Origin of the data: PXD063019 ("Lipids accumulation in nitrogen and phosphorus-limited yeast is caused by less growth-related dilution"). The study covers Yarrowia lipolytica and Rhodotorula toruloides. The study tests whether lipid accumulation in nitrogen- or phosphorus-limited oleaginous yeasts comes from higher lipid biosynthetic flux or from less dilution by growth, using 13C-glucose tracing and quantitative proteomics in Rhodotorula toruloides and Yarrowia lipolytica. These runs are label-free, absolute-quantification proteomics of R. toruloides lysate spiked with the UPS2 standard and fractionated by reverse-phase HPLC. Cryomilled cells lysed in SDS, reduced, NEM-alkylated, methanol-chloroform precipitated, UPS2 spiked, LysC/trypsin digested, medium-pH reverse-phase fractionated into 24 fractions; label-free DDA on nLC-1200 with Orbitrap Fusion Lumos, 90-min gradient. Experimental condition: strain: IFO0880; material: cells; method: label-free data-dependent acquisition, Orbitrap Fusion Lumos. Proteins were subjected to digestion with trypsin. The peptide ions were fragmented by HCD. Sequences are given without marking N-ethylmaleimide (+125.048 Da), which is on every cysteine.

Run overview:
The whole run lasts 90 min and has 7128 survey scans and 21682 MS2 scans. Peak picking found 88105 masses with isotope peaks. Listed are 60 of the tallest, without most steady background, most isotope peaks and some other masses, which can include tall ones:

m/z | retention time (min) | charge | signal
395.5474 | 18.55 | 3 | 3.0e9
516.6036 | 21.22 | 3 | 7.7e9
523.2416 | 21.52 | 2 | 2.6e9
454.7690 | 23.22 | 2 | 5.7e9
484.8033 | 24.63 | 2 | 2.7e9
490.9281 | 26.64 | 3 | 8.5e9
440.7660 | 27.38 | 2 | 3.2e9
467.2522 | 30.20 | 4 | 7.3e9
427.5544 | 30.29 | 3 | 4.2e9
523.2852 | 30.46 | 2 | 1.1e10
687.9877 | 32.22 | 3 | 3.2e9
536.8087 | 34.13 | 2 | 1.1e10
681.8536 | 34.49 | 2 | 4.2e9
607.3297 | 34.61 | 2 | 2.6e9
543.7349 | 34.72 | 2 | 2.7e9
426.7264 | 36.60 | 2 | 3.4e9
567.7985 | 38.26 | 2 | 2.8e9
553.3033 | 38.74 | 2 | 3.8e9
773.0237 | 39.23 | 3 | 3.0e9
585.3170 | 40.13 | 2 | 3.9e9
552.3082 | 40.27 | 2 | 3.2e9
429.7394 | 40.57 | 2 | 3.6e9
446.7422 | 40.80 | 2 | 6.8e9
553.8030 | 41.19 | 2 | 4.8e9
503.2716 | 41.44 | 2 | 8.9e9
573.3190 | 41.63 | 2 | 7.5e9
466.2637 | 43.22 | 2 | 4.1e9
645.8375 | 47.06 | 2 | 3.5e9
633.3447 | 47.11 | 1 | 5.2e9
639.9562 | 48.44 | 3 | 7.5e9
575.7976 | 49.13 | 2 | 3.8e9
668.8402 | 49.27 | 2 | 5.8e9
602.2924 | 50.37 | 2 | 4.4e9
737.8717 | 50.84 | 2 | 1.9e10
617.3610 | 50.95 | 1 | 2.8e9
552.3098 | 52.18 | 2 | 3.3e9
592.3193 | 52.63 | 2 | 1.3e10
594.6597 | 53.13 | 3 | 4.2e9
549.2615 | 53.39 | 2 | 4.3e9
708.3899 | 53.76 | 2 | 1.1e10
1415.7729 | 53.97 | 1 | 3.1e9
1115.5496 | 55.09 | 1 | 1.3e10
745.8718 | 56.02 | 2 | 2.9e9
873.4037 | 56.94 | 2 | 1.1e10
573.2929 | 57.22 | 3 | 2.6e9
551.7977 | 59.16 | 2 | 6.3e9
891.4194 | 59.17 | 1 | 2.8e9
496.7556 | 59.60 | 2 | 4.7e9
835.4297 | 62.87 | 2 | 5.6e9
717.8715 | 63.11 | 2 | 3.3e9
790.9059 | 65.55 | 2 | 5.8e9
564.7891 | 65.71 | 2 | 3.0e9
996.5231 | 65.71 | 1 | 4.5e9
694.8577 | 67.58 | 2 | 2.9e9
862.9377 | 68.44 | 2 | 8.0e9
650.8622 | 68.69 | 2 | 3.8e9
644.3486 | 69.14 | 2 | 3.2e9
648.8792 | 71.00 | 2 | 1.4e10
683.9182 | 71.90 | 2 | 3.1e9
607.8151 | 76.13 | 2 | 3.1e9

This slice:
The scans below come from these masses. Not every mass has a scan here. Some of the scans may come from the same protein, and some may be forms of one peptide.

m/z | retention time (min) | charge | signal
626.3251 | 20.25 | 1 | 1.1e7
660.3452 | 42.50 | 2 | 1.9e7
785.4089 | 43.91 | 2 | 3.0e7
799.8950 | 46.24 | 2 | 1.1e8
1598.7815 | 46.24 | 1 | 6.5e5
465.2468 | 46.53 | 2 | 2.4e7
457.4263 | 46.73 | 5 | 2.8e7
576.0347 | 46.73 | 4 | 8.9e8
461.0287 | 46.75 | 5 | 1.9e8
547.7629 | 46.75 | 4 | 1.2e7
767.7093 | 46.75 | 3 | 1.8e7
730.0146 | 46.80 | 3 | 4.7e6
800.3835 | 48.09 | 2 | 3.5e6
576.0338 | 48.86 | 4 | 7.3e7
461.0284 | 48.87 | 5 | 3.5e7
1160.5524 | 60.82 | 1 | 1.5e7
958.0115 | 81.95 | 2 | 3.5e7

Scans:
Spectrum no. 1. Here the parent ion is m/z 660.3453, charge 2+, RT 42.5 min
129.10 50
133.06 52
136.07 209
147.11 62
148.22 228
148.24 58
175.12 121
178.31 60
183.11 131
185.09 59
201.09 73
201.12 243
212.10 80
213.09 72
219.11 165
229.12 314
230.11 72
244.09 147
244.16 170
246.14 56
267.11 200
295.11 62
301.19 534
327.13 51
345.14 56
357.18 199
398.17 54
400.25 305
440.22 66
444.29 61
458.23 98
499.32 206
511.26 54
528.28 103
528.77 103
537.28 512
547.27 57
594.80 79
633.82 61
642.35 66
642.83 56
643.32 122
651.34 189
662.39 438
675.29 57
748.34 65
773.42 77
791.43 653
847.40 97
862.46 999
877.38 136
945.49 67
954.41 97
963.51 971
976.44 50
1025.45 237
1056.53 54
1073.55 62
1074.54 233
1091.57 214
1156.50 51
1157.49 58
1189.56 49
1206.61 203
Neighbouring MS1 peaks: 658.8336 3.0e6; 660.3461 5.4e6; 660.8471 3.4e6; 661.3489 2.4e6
Plausible peptides:
#1 LDQTAEYVVGPK - 0.99
Assigned peaks: 862.46 -> y8; 963.51 -> y9; 791.43 -> y7; 301.19 -> y3; 537.28 -> y10-H2O++; 662.39 -> y6; 229.12 -> b2; 400.25 -> y4; 201.12 -> a2; 1074.54 -> y10-NH3; 1091.57 -> y10; 136.07 -> immonium Y; 499.32 -> y5; 1206.61 -> y11; 357.18 -> b3; 651.34 -> precursor-H2O++; 244.16 -> y2; 244.09 -> internal DQ; 458.23 -> b4; 212.10 -> internal QT-H2O; 594.80 -> y11-H2O++; 773.42 -> y7-H2O; 201.09 -> internal AE; 230.11 -> internal QT; 440.22 -> b4-H2O; 1073.55 -> y10-H2O; 147.11 -> y1; 345.14 -> internal DQT; 511.26 -> b5-H2O; 327.13 -> internal DQT-H2O; 129.10 -> y1-H2O; 1189.56 -> y11-NH3

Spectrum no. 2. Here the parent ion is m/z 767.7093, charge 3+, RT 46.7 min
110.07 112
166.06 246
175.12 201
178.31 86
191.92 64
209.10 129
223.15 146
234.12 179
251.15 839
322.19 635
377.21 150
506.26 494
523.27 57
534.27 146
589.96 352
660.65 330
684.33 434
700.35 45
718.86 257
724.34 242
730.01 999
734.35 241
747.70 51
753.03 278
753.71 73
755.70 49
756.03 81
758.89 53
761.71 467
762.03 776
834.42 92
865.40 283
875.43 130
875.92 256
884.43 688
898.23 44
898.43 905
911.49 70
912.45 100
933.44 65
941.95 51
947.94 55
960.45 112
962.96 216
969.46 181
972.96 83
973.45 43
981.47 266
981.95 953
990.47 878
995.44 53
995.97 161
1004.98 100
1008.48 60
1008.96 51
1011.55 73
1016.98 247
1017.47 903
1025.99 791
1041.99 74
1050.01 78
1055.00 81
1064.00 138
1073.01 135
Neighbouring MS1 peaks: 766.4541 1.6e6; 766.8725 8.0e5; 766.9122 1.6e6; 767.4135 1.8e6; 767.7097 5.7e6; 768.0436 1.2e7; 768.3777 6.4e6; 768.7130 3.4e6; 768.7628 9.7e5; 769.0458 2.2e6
Plausible peptides:
#1 IHAPDSGRPWYRPFDETTR - 0.99
Assigned peaks: 730.01 -> y18+++; 981.95 -> y16-NH3++; 898.43 -> b15++; 1017.47 -> y17-NH3++; 990.47 -> y16++; 251.15 -> b2; 1025.99 -> y17++; 762.03 -> precursor-NH3+++; 884.43 -> y14++; 322.19 -> b3; 506.26 -> y4; 761.71 -> precursor-H2O+++; 684.33 -> y17+++; 660.65 -> y16+++; 865.40 -> y7; 981.47 -> y16-H2O++; 718.86 -> b12++; 875.92 -> y14-NH3++; 1016.98 -> y17-H2O++; 734.35 -> y11++; 962.96 -> b16++; 175.12 -> y1; 377.21 -> y3; 223.15 -> a2; 534.27 -> b5; 1064.00 -> b18++; 875.43 -> y14-H2O++; 209.10 -> internal HA; 110.07 -> immonium H; 834.42 -> b8; 1055.00 -> b18-H2O++; 933.44 -> y15-NH3++; 941.95 -> y15++

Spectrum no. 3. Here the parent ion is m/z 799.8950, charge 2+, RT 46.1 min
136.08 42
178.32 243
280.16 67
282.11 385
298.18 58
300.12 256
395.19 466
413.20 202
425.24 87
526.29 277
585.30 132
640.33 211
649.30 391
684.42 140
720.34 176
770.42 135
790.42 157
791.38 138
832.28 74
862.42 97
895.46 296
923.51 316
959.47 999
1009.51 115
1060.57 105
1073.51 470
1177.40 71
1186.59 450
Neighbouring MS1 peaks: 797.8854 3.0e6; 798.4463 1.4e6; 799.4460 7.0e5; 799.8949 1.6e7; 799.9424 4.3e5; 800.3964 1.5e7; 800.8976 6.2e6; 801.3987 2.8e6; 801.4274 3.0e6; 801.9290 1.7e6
Plausible peptides:
#1 DPSIINPAAAPM[+15.9949]SNGK - 0.99
Assigned peaks: 959.47 -> y10; 1073.51 -> y11; 395.19 -> b4-H2O; 1186.59 -> y12; 649.30 -> y6; 282.11 -> b3-H2O; 895.46 -> y10-CH4SO; 526.29 -> b5; 300.12 -> b3; 640.33 -> b6; 413.20 -> b4; 720.34 -> y7; 790.42 -> b8-H2O; 791.38 -> y8; 585.30 -> y6-CH4SO; 1009.51 -> y11-CH4SO; 862.42 -> y9; 298.18 -> internal PSI

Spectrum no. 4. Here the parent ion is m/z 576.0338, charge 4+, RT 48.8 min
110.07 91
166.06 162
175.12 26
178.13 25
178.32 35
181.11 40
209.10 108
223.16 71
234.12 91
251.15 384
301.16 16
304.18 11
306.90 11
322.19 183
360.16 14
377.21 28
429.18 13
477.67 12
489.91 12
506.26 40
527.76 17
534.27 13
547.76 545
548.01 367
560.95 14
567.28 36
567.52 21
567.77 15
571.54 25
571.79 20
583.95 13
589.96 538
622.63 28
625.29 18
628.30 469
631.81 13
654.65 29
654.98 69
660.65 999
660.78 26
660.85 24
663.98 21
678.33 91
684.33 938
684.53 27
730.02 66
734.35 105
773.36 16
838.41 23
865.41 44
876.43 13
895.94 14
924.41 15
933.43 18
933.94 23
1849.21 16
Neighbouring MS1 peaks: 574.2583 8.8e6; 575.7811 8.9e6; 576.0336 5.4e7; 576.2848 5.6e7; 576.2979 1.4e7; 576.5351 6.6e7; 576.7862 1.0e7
Same neutral mass as scan 2, at another charge, but 2 min later. Recurring here: that scan's y1, y3, y4, y7, y11++, y16+++, y17+++ and y18+++.
Plausible peptides:
#1 IHAPDSGRPWYRPFDETTR - 0.99
Assigned peaks: 660.65 -> y16+++; 684.33 -> y17+++; 547.76 -> y18++++; 589.96 -> y14+++; 628.30 -> y15+++; 251.15 -> b2; 548.01 -> y18++++ isotope; 322.19 -> b3; 209.10 -> internal HA; 734.35 -> y11++; 110.07 -> immonium H; 678.33 -> b7; 223.16 -> a2; 730.02 -> y18+++; 865.41 -> y7; 181.11 -> internal HA-CO; 506.26 -> y4; 377.21 -> y3; 175.12 -> y1; 571.54 -> precursor-H2O++++; 933.94 -> y15-NH3++ isotope; 571.79 -> precursor-H2O++++ isotope; 933.43 -> y15-NH3++; 301.16 -> internal SGR; 560.95 -> b14+++; 534.27 -> b5; 631.81 -> b11-H2O++; 489.91 -> y11+++; 304.18 -> b3-H2O

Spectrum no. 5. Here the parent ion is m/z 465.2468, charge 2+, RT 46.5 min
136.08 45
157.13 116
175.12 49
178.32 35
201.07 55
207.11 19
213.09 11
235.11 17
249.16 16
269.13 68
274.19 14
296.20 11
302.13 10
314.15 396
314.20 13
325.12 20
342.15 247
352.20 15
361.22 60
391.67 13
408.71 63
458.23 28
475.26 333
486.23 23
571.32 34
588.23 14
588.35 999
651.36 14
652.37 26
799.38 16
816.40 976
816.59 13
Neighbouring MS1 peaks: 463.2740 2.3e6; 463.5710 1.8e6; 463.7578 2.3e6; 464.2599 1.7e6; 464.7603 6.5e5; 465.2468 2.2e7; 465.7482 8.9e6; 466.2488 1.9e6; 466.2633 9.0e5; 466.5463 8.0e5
Plausible peptides:
#1 ICINSVR - 0.99
Assigned peaks: 588.35 -> y5; 816.40 -> y6; 314.15 -> a2; 475.26 -> y4; 342.15 -> b2; 408.71 -> y6++; 361.22 -> y3; 175.12 -> y1; 571.32 -> y5-NH3; 458.23 -> y4-NH3; 799.38 -> y6-NH3; 274.19 -> y2

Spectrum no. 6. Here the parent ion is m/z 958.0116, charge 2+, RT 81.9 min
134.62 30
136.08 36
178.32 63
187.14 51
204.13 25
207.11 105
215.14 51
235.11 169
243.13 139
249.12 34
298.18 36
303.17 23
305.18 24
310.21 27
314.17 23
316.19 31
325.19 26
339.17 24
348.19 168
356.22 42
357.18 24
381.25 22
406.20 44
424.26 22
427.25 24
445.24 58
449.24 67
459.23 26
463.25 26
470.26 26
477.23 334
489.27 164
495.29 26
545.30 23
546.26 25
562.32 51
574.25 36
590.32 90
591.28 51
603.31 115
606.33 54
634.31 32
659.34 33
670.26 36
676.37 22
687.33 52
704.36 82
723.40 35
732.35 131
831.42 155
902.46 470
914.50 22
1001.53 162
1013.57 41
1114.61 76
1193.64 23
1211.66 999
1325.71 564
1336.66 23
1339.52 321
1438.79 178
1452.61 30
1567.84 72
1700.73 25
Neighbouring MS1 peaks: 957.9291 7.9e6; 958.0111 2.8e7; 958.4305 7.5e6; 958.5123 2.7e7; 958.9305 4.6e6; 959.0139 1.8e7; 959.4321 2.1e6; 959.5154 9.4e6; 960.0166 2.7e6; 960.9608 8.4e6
Plausible peptides:
#1 AYLEINPLVAVENPSTGK - 0.99
Assigned peaks: 1211.66 -> y12; 1325.71 -> y13; 902.46 -> y9; 477.23 -> b4; 1438.79 -> y14; 235.11 -> b2; 348.19 -> b3; 489.27 -> y5; 1001.53 -> y10; 831.42 -> y8; 243.13 -> internal LE; 732.35 -> y7; 603.31 -> y6; 207.11 -> a2; 590.32 -> b5; 704.36 -> b6; 1114.61 -> y11; 1567.84 -> y15; 449.24 -> a4; 606.33 -> y12++; 687.33 -> b6-NH3; 562.32 -> a5; 215.14 -> internal LE-CO; 406.20 -> internal YLE; 356.22 -> internal LEI; 1013.57 -> b9; 136.08 -> immonium Y; 310.21 -> internal PLV; 325.19 -> internal INP; 470.26 -> internal LEIN; 459.23 -> b4-H2O; 204.13 -> y2; 357.18 -> internal EIN; 339.17 -> internal EIN-H2O; 305.18 -> y3; 914.50 -> b8; 424.26 -> internal NPLV; 381.25 -> internal PLVA; 676.37 -> a6

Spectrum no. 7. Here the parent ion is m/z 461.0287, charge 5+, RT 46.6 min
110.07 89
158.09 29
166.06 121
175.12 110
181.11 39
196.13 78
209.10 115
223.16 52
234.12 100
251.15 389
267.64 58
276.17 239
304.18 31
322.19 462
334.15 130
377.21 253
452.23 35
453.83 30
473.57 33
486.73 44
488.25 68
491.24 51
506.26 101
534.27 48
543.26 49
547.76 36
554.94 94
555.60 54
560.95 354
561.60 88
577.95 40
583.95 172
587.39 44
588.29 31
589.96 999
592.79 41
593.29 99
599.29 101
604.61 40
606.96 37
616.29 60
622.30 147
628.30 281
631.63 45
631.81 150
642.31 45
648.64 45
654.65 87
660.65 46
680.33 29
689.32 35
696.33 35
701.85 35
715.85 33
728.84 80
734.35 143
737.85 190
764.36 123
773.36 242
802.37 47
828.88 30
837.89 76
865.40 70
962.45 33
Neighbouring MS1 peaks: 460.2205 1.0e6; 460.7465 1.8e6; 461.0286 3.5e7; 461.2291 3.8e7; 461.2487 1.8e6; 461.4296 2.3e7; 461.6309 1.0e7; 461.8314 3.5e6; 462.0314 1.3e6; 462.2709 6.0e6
The same neutral mass as scan 4, at another charge, but 2 min earlier. The peaks in common include scan 4's y1, y3, y4, y7, y11++, y14+++, y15+++ and y16+++.
Plausible peptides:
#1 IHAPDSGRPWYRPFDETTR - 0.99
Assigned peaks: 589.96 -> y14+++; 322.19 -> b3; 251.15 -> b2; 560.95 -> b14+++; 628.30 -> y15+++; 377.21 -> y3; 276.17 -> y2; 631.81 -> b11-H2O++; 734.35 -> y11++; 209.10 -> internal HA; 175.12 -> y1; 506.26 -> y4; 599.29 -> b15+++; 110.07 -> immonium H; 865.40 -> y7; 488.25 -> y4-H2O; 267.64 -> b5++; 223.16 -> a2; 534.27 -> b5; 660.65 -> y16+++; 642.31 -> b16+++; 592.79 -> y9++; 181.11 -> internal HA-CO; 304.18 -> b3-H2O; 158.09 -> y1-NH3

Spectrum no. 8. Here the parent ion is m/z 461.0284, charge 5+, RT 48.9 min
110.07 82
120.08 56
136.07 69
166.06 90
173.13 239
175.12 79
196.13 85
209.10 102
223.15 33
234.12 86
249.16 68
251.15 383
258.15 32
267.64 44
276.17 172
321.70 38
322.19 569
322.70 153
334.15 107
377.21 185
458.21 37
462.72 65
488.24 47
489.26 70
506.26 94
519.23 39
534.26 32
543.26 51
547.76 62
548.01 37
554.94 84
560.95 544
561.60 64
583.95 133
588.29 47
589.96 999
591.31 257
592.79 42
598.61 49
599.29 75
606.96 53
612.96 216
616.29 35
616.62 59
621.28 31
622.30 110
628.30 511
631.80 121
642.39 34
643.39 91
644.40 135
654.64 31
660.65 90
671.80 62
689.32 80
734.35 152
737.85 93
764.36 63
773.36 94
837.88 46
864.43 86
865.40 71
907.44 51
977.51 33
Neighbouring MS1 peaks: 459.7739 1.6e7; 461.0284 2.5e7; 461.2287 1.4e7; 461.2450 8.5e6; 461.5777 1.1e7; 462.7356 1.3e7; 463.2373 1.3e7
The same neutral mass as scan 2, at another charge, but 2 min later. The peaks in common include that scan's b3, b5, y1, y3, y4, y7, y11++ and y16+++.
Plausible peptides:
#1 IHAPDSGRPWYRPFDETTR - 0.99
Assigned peaks: 589.96 -> y14+++; 322.19 -> b3; 560.95 -> b14+++; 628.30 -> y15+++; 251.15 -> b2; 377.21 -> y3; 276.17 -> y2; 734.35 -> y11++; 631.80 -> b11-H2O++; 209.10 -> internal HA; 506.26 -> y4; 660.65 -> y16+++; 110.07 -> immonium H; 175.12 -> y1; 599.29 -> b15+++; 865.40 -> y7; 136.07 -> immonium Y; 120.08 -> immonium F; 488.24 -> y4-H2O; 267.64 -> b5++; 592.79 -> y9++; 223.15 -> a2; 534.26 -> b5; 621.28 -> y5

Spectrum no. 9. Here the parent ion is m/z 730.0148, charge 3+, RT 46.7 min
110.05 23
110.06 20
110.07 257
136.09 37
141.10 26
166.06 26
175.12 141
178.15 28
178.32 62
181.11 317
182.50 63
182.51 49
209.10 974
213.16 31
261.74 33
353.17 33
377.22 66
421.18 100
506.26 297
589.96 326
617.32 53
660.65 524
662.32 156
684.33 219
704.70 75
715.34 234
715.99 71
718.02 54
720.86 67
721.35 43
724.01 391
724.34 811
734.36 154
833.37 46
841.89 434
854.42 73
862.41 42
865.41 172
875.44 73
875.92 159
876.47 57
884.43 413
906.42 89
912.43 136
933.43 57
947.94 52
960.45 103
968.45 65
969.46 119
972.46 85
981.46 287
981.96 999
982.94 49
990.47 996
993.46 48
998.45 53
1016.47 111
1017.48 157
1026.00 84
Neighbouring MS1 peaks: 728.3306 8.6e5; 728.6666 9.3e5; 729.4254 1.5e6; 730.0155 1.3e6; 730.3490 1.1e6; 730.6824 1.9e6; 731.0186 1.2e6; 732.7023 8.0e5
Compared with scan 8, this peptide measures about 113.08 Da lighter. Shared peaks include scan 8's y1, y3, y4, y7, y11++ and y16+++. Shifted by that mass: scan 8's b3 to 209.10 (b2 here), b5 to 421.18 (b4 here).
Plausible peptides:
#1 HAPDSGRPWYRPFDETTR - 0.90
Assigned peaks: 981.96 -> y16-NH3++; 990.47 -> y16++; 209.10 -> b2; 724.34 -> precursor-NH3+++; 660.65 -> y16+++; 841.89 -> b14++; 884.43 -> y14++; 724.01 -> precursor-H2O+++; 181.11 -> a2; 506.26 -> y4; 981.46 -> y16-H2O++; 110.07 -> immonium H; 684.33 -> y17+++; 865.41 -> y7; 875.92 -> y14-NH3++; 1017.48 -> y17-NH3++; 662.32 -> b11++; 734.36 -> y11++; 175.12 -> y1; 421.18 -> b4; 906.42 -> b15++; 1026.00 -> y17++; 377.22 -> y3; 933.43 -> y15-NH3++; 998.45 -> b17-H2O++; 947.94 -> b16-H2O++

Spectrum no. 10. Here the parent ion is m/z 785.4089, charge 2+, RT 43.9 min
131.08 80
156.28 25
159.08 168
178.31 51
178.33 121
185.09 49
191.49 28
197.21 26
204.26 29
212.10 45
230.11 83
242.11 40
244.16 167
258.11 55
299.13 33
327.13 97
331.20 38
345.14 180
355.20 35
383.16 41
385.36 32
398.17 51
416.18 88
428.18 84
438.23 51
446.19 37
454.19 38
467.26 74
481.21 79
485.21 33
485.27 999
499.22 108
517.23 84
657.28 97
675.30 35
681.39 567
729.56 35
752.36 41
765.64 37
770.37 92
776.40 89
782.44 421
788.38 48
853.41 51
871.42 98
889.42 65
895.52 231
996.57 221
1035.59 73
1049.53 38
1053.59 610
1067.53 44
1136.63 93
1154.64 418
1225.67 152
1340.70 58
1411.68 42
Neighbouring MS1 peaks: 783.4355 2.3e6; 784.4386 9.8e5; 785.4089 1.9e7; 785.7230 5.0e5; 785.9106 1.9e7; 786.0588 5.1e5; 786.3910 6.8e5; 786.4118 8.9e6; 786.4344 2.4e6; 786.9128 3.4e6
Plausible peptides:
#1 SAADATGTLTPVPGSPK - 0.99
Assigned peaks: 485.27 -> y5; 1053.59 -> y11; 681.39 -> y7; 782.44 -> y8; 1154.64 -> y12; 895.52 -> y9; 996.57 -> y10; 345.14 -> b4; 159.08 -> b2; 244.16 -> y2; 1225.67 -> y13; 499.22 -> b6-H2O; 871.42 -> b10-H2O; 327.13 -> b4-H2O; 657.28 -> b8-H2O; 1136.63 -> y12-H2O; 770.37 -> b9-H2O; 776.40 -> precursor-H2O++; 416.18 -> b5; 517.23 -> b6; 230.11 -> b3; 131.08 -> a2; 467.26 -> y5-H2O; 1035.59 -> y11-H2O; 889.42 -> b10; 1340.70 -> y14; 258.11 -> internal AAD; 398.17 -> b5-H2O; 438.23 -> internal PVPGS; 185.09 -> internal SP; 788.38 -> b9; 212.10 -> b3-H2O; 1067.53 -> b12-H2O; 242.11 -> internal PGS; 331.20 -> y3

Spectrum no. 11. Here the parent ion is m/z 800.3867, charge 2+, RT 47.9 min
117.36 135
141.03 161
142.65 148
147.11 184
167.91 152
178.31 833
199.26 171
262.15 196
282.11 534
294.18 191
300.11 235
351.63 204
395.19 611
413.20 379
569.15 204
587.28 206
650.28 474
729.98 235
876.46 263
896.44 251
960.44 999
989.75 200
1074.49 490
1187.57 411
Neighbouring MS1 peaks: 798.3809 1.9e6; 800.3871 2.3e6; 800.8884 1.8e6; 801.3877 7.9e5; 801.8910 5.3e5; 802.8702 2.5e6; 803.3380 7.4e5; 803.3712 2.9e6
Against scan 3, this peptide measures about 0.98 Da heavier. Shared peaks include that scan's b3 and b4. Moved by the same mass: that scan's y6 to 650.28, y10 to 960.44, y11 to 1074.49, y12 to 1187.57.
Plausible peptides:
#1 DPSIINPAAAPM[+15.9949]SN[+0.9840]GK - 0.75
Assigned peaks: 960.44 -> y10; 395.19 -> b4-H2O; 282.11 -> b3-H2O; 1074.49 -> y11; 650.28 -> y6; 1187.57 -> y12; 413.20 -> b4; 896.44 -> y10-CH4SO; 300.11 -> b3; 147.11 -> y1

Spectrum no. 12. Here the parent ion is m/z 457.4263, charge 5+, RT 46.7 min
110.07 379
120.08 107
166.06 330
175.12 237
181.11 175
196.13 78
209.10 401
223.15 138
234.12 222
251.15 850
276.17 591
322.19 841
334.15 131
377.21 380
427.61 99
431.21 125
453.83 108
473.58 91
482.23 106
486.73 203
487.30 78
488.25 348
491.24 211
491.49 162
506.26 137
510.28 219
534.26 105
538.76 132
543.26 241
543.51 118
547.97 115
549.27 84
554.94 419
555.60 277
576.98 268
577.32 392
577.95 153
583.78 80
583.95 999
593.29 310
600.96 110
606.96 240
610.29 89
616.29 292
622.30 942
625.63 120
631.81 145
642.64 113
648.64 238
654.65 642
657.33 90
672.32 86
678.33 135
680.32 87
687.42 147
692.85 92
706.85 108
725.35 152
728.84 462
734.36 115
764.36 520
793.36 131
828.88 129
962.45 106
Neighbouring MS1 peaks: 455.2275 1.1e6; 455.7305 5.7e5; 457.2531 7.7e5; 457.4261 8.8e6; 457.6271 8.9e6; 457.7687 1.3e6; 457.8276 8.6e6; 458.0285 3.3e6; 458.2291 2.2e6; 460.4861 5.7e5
Plausible peptides: unidentified

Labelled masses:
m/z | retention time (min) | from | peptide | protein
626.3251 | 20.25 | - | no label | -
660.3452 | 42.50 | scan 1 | LDQTAEYVVGPK | ATP-citrate synthase (A0A0K3CJ29)
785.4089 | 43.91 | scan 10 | SAADATGTLTPVPGSPK | ATP-citrate synthase (A0A0K3CJ29)
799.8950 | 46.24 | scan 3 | DPSIINPAAAPM[+15.9949]SNGK | ATP-citrate synthase (A0A0K3CJ29)
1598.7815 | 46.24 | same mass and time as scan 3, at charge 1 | DPSIINPAAAPM[+15.9949]SNGK | ATP-citrate synthase (A0A0K3CJ29)
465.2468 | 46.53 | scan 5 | ICINSVR | ATP-citrate synthase (A0A0K3CJ29)
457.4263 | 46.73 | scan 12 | no label | -
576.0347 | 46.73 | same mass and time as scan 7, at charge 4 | IHAPDSGRPWYRPFDETTR | ATP-citrate synthase (A0A0K3CJ29)
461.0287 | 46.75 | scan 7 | IHAPDSGRPWYRPFDETTR | ATP-citrate synthase (A0A0K3CJ29)
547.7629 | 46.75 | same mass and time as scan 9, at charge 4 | HAPDSGRPWYRPFDETTR | ATP-citrate synthase (A0A0K3CJ29)
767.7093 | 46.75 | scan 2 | IHAPDSGRPWYRPFDETTR | ATP-citrate synthase (A0A0K3CJ29)
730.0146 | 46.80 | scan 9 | HAPDSGRPWYRPFDETTR | ATP-citrate synthase (A0A0K3CJ29)
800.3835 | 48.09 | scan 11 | DPSIINPAAAPM[+15.9949]SN[+0.9840]GK (uncertain) | ATP-citrate synthase (A0A0K3CJ29), if the peptide is right
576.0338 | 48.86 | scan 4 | IHAPDSGRPWYRPFDETTR | ATP-citrate synthase (A0A0K3CJ29)
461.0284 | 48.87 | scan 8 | IHAPDSGRPWYRPFDETTR | ATP-citrate synthase (A0A0K3CJ29)
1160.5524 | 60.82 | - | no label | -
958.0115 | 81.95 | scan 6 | AYLEINPLVAVENPSTGK | ATP-citrate synthase (A0A0K3CJ29)

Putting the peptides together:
- Scans 1, 2, 3, 4, 5, 6, 7, 8, 9 and 10: 7 peptides of ATP-citrate synthase (FGENESH: predicted gene_11.31, A0A0K3CJ29). These scans cover residues 135-141, 214-231, 243-254, 260-275, 485-501 and 530-548 of its 1157 residues. Scan 11 may belong here too.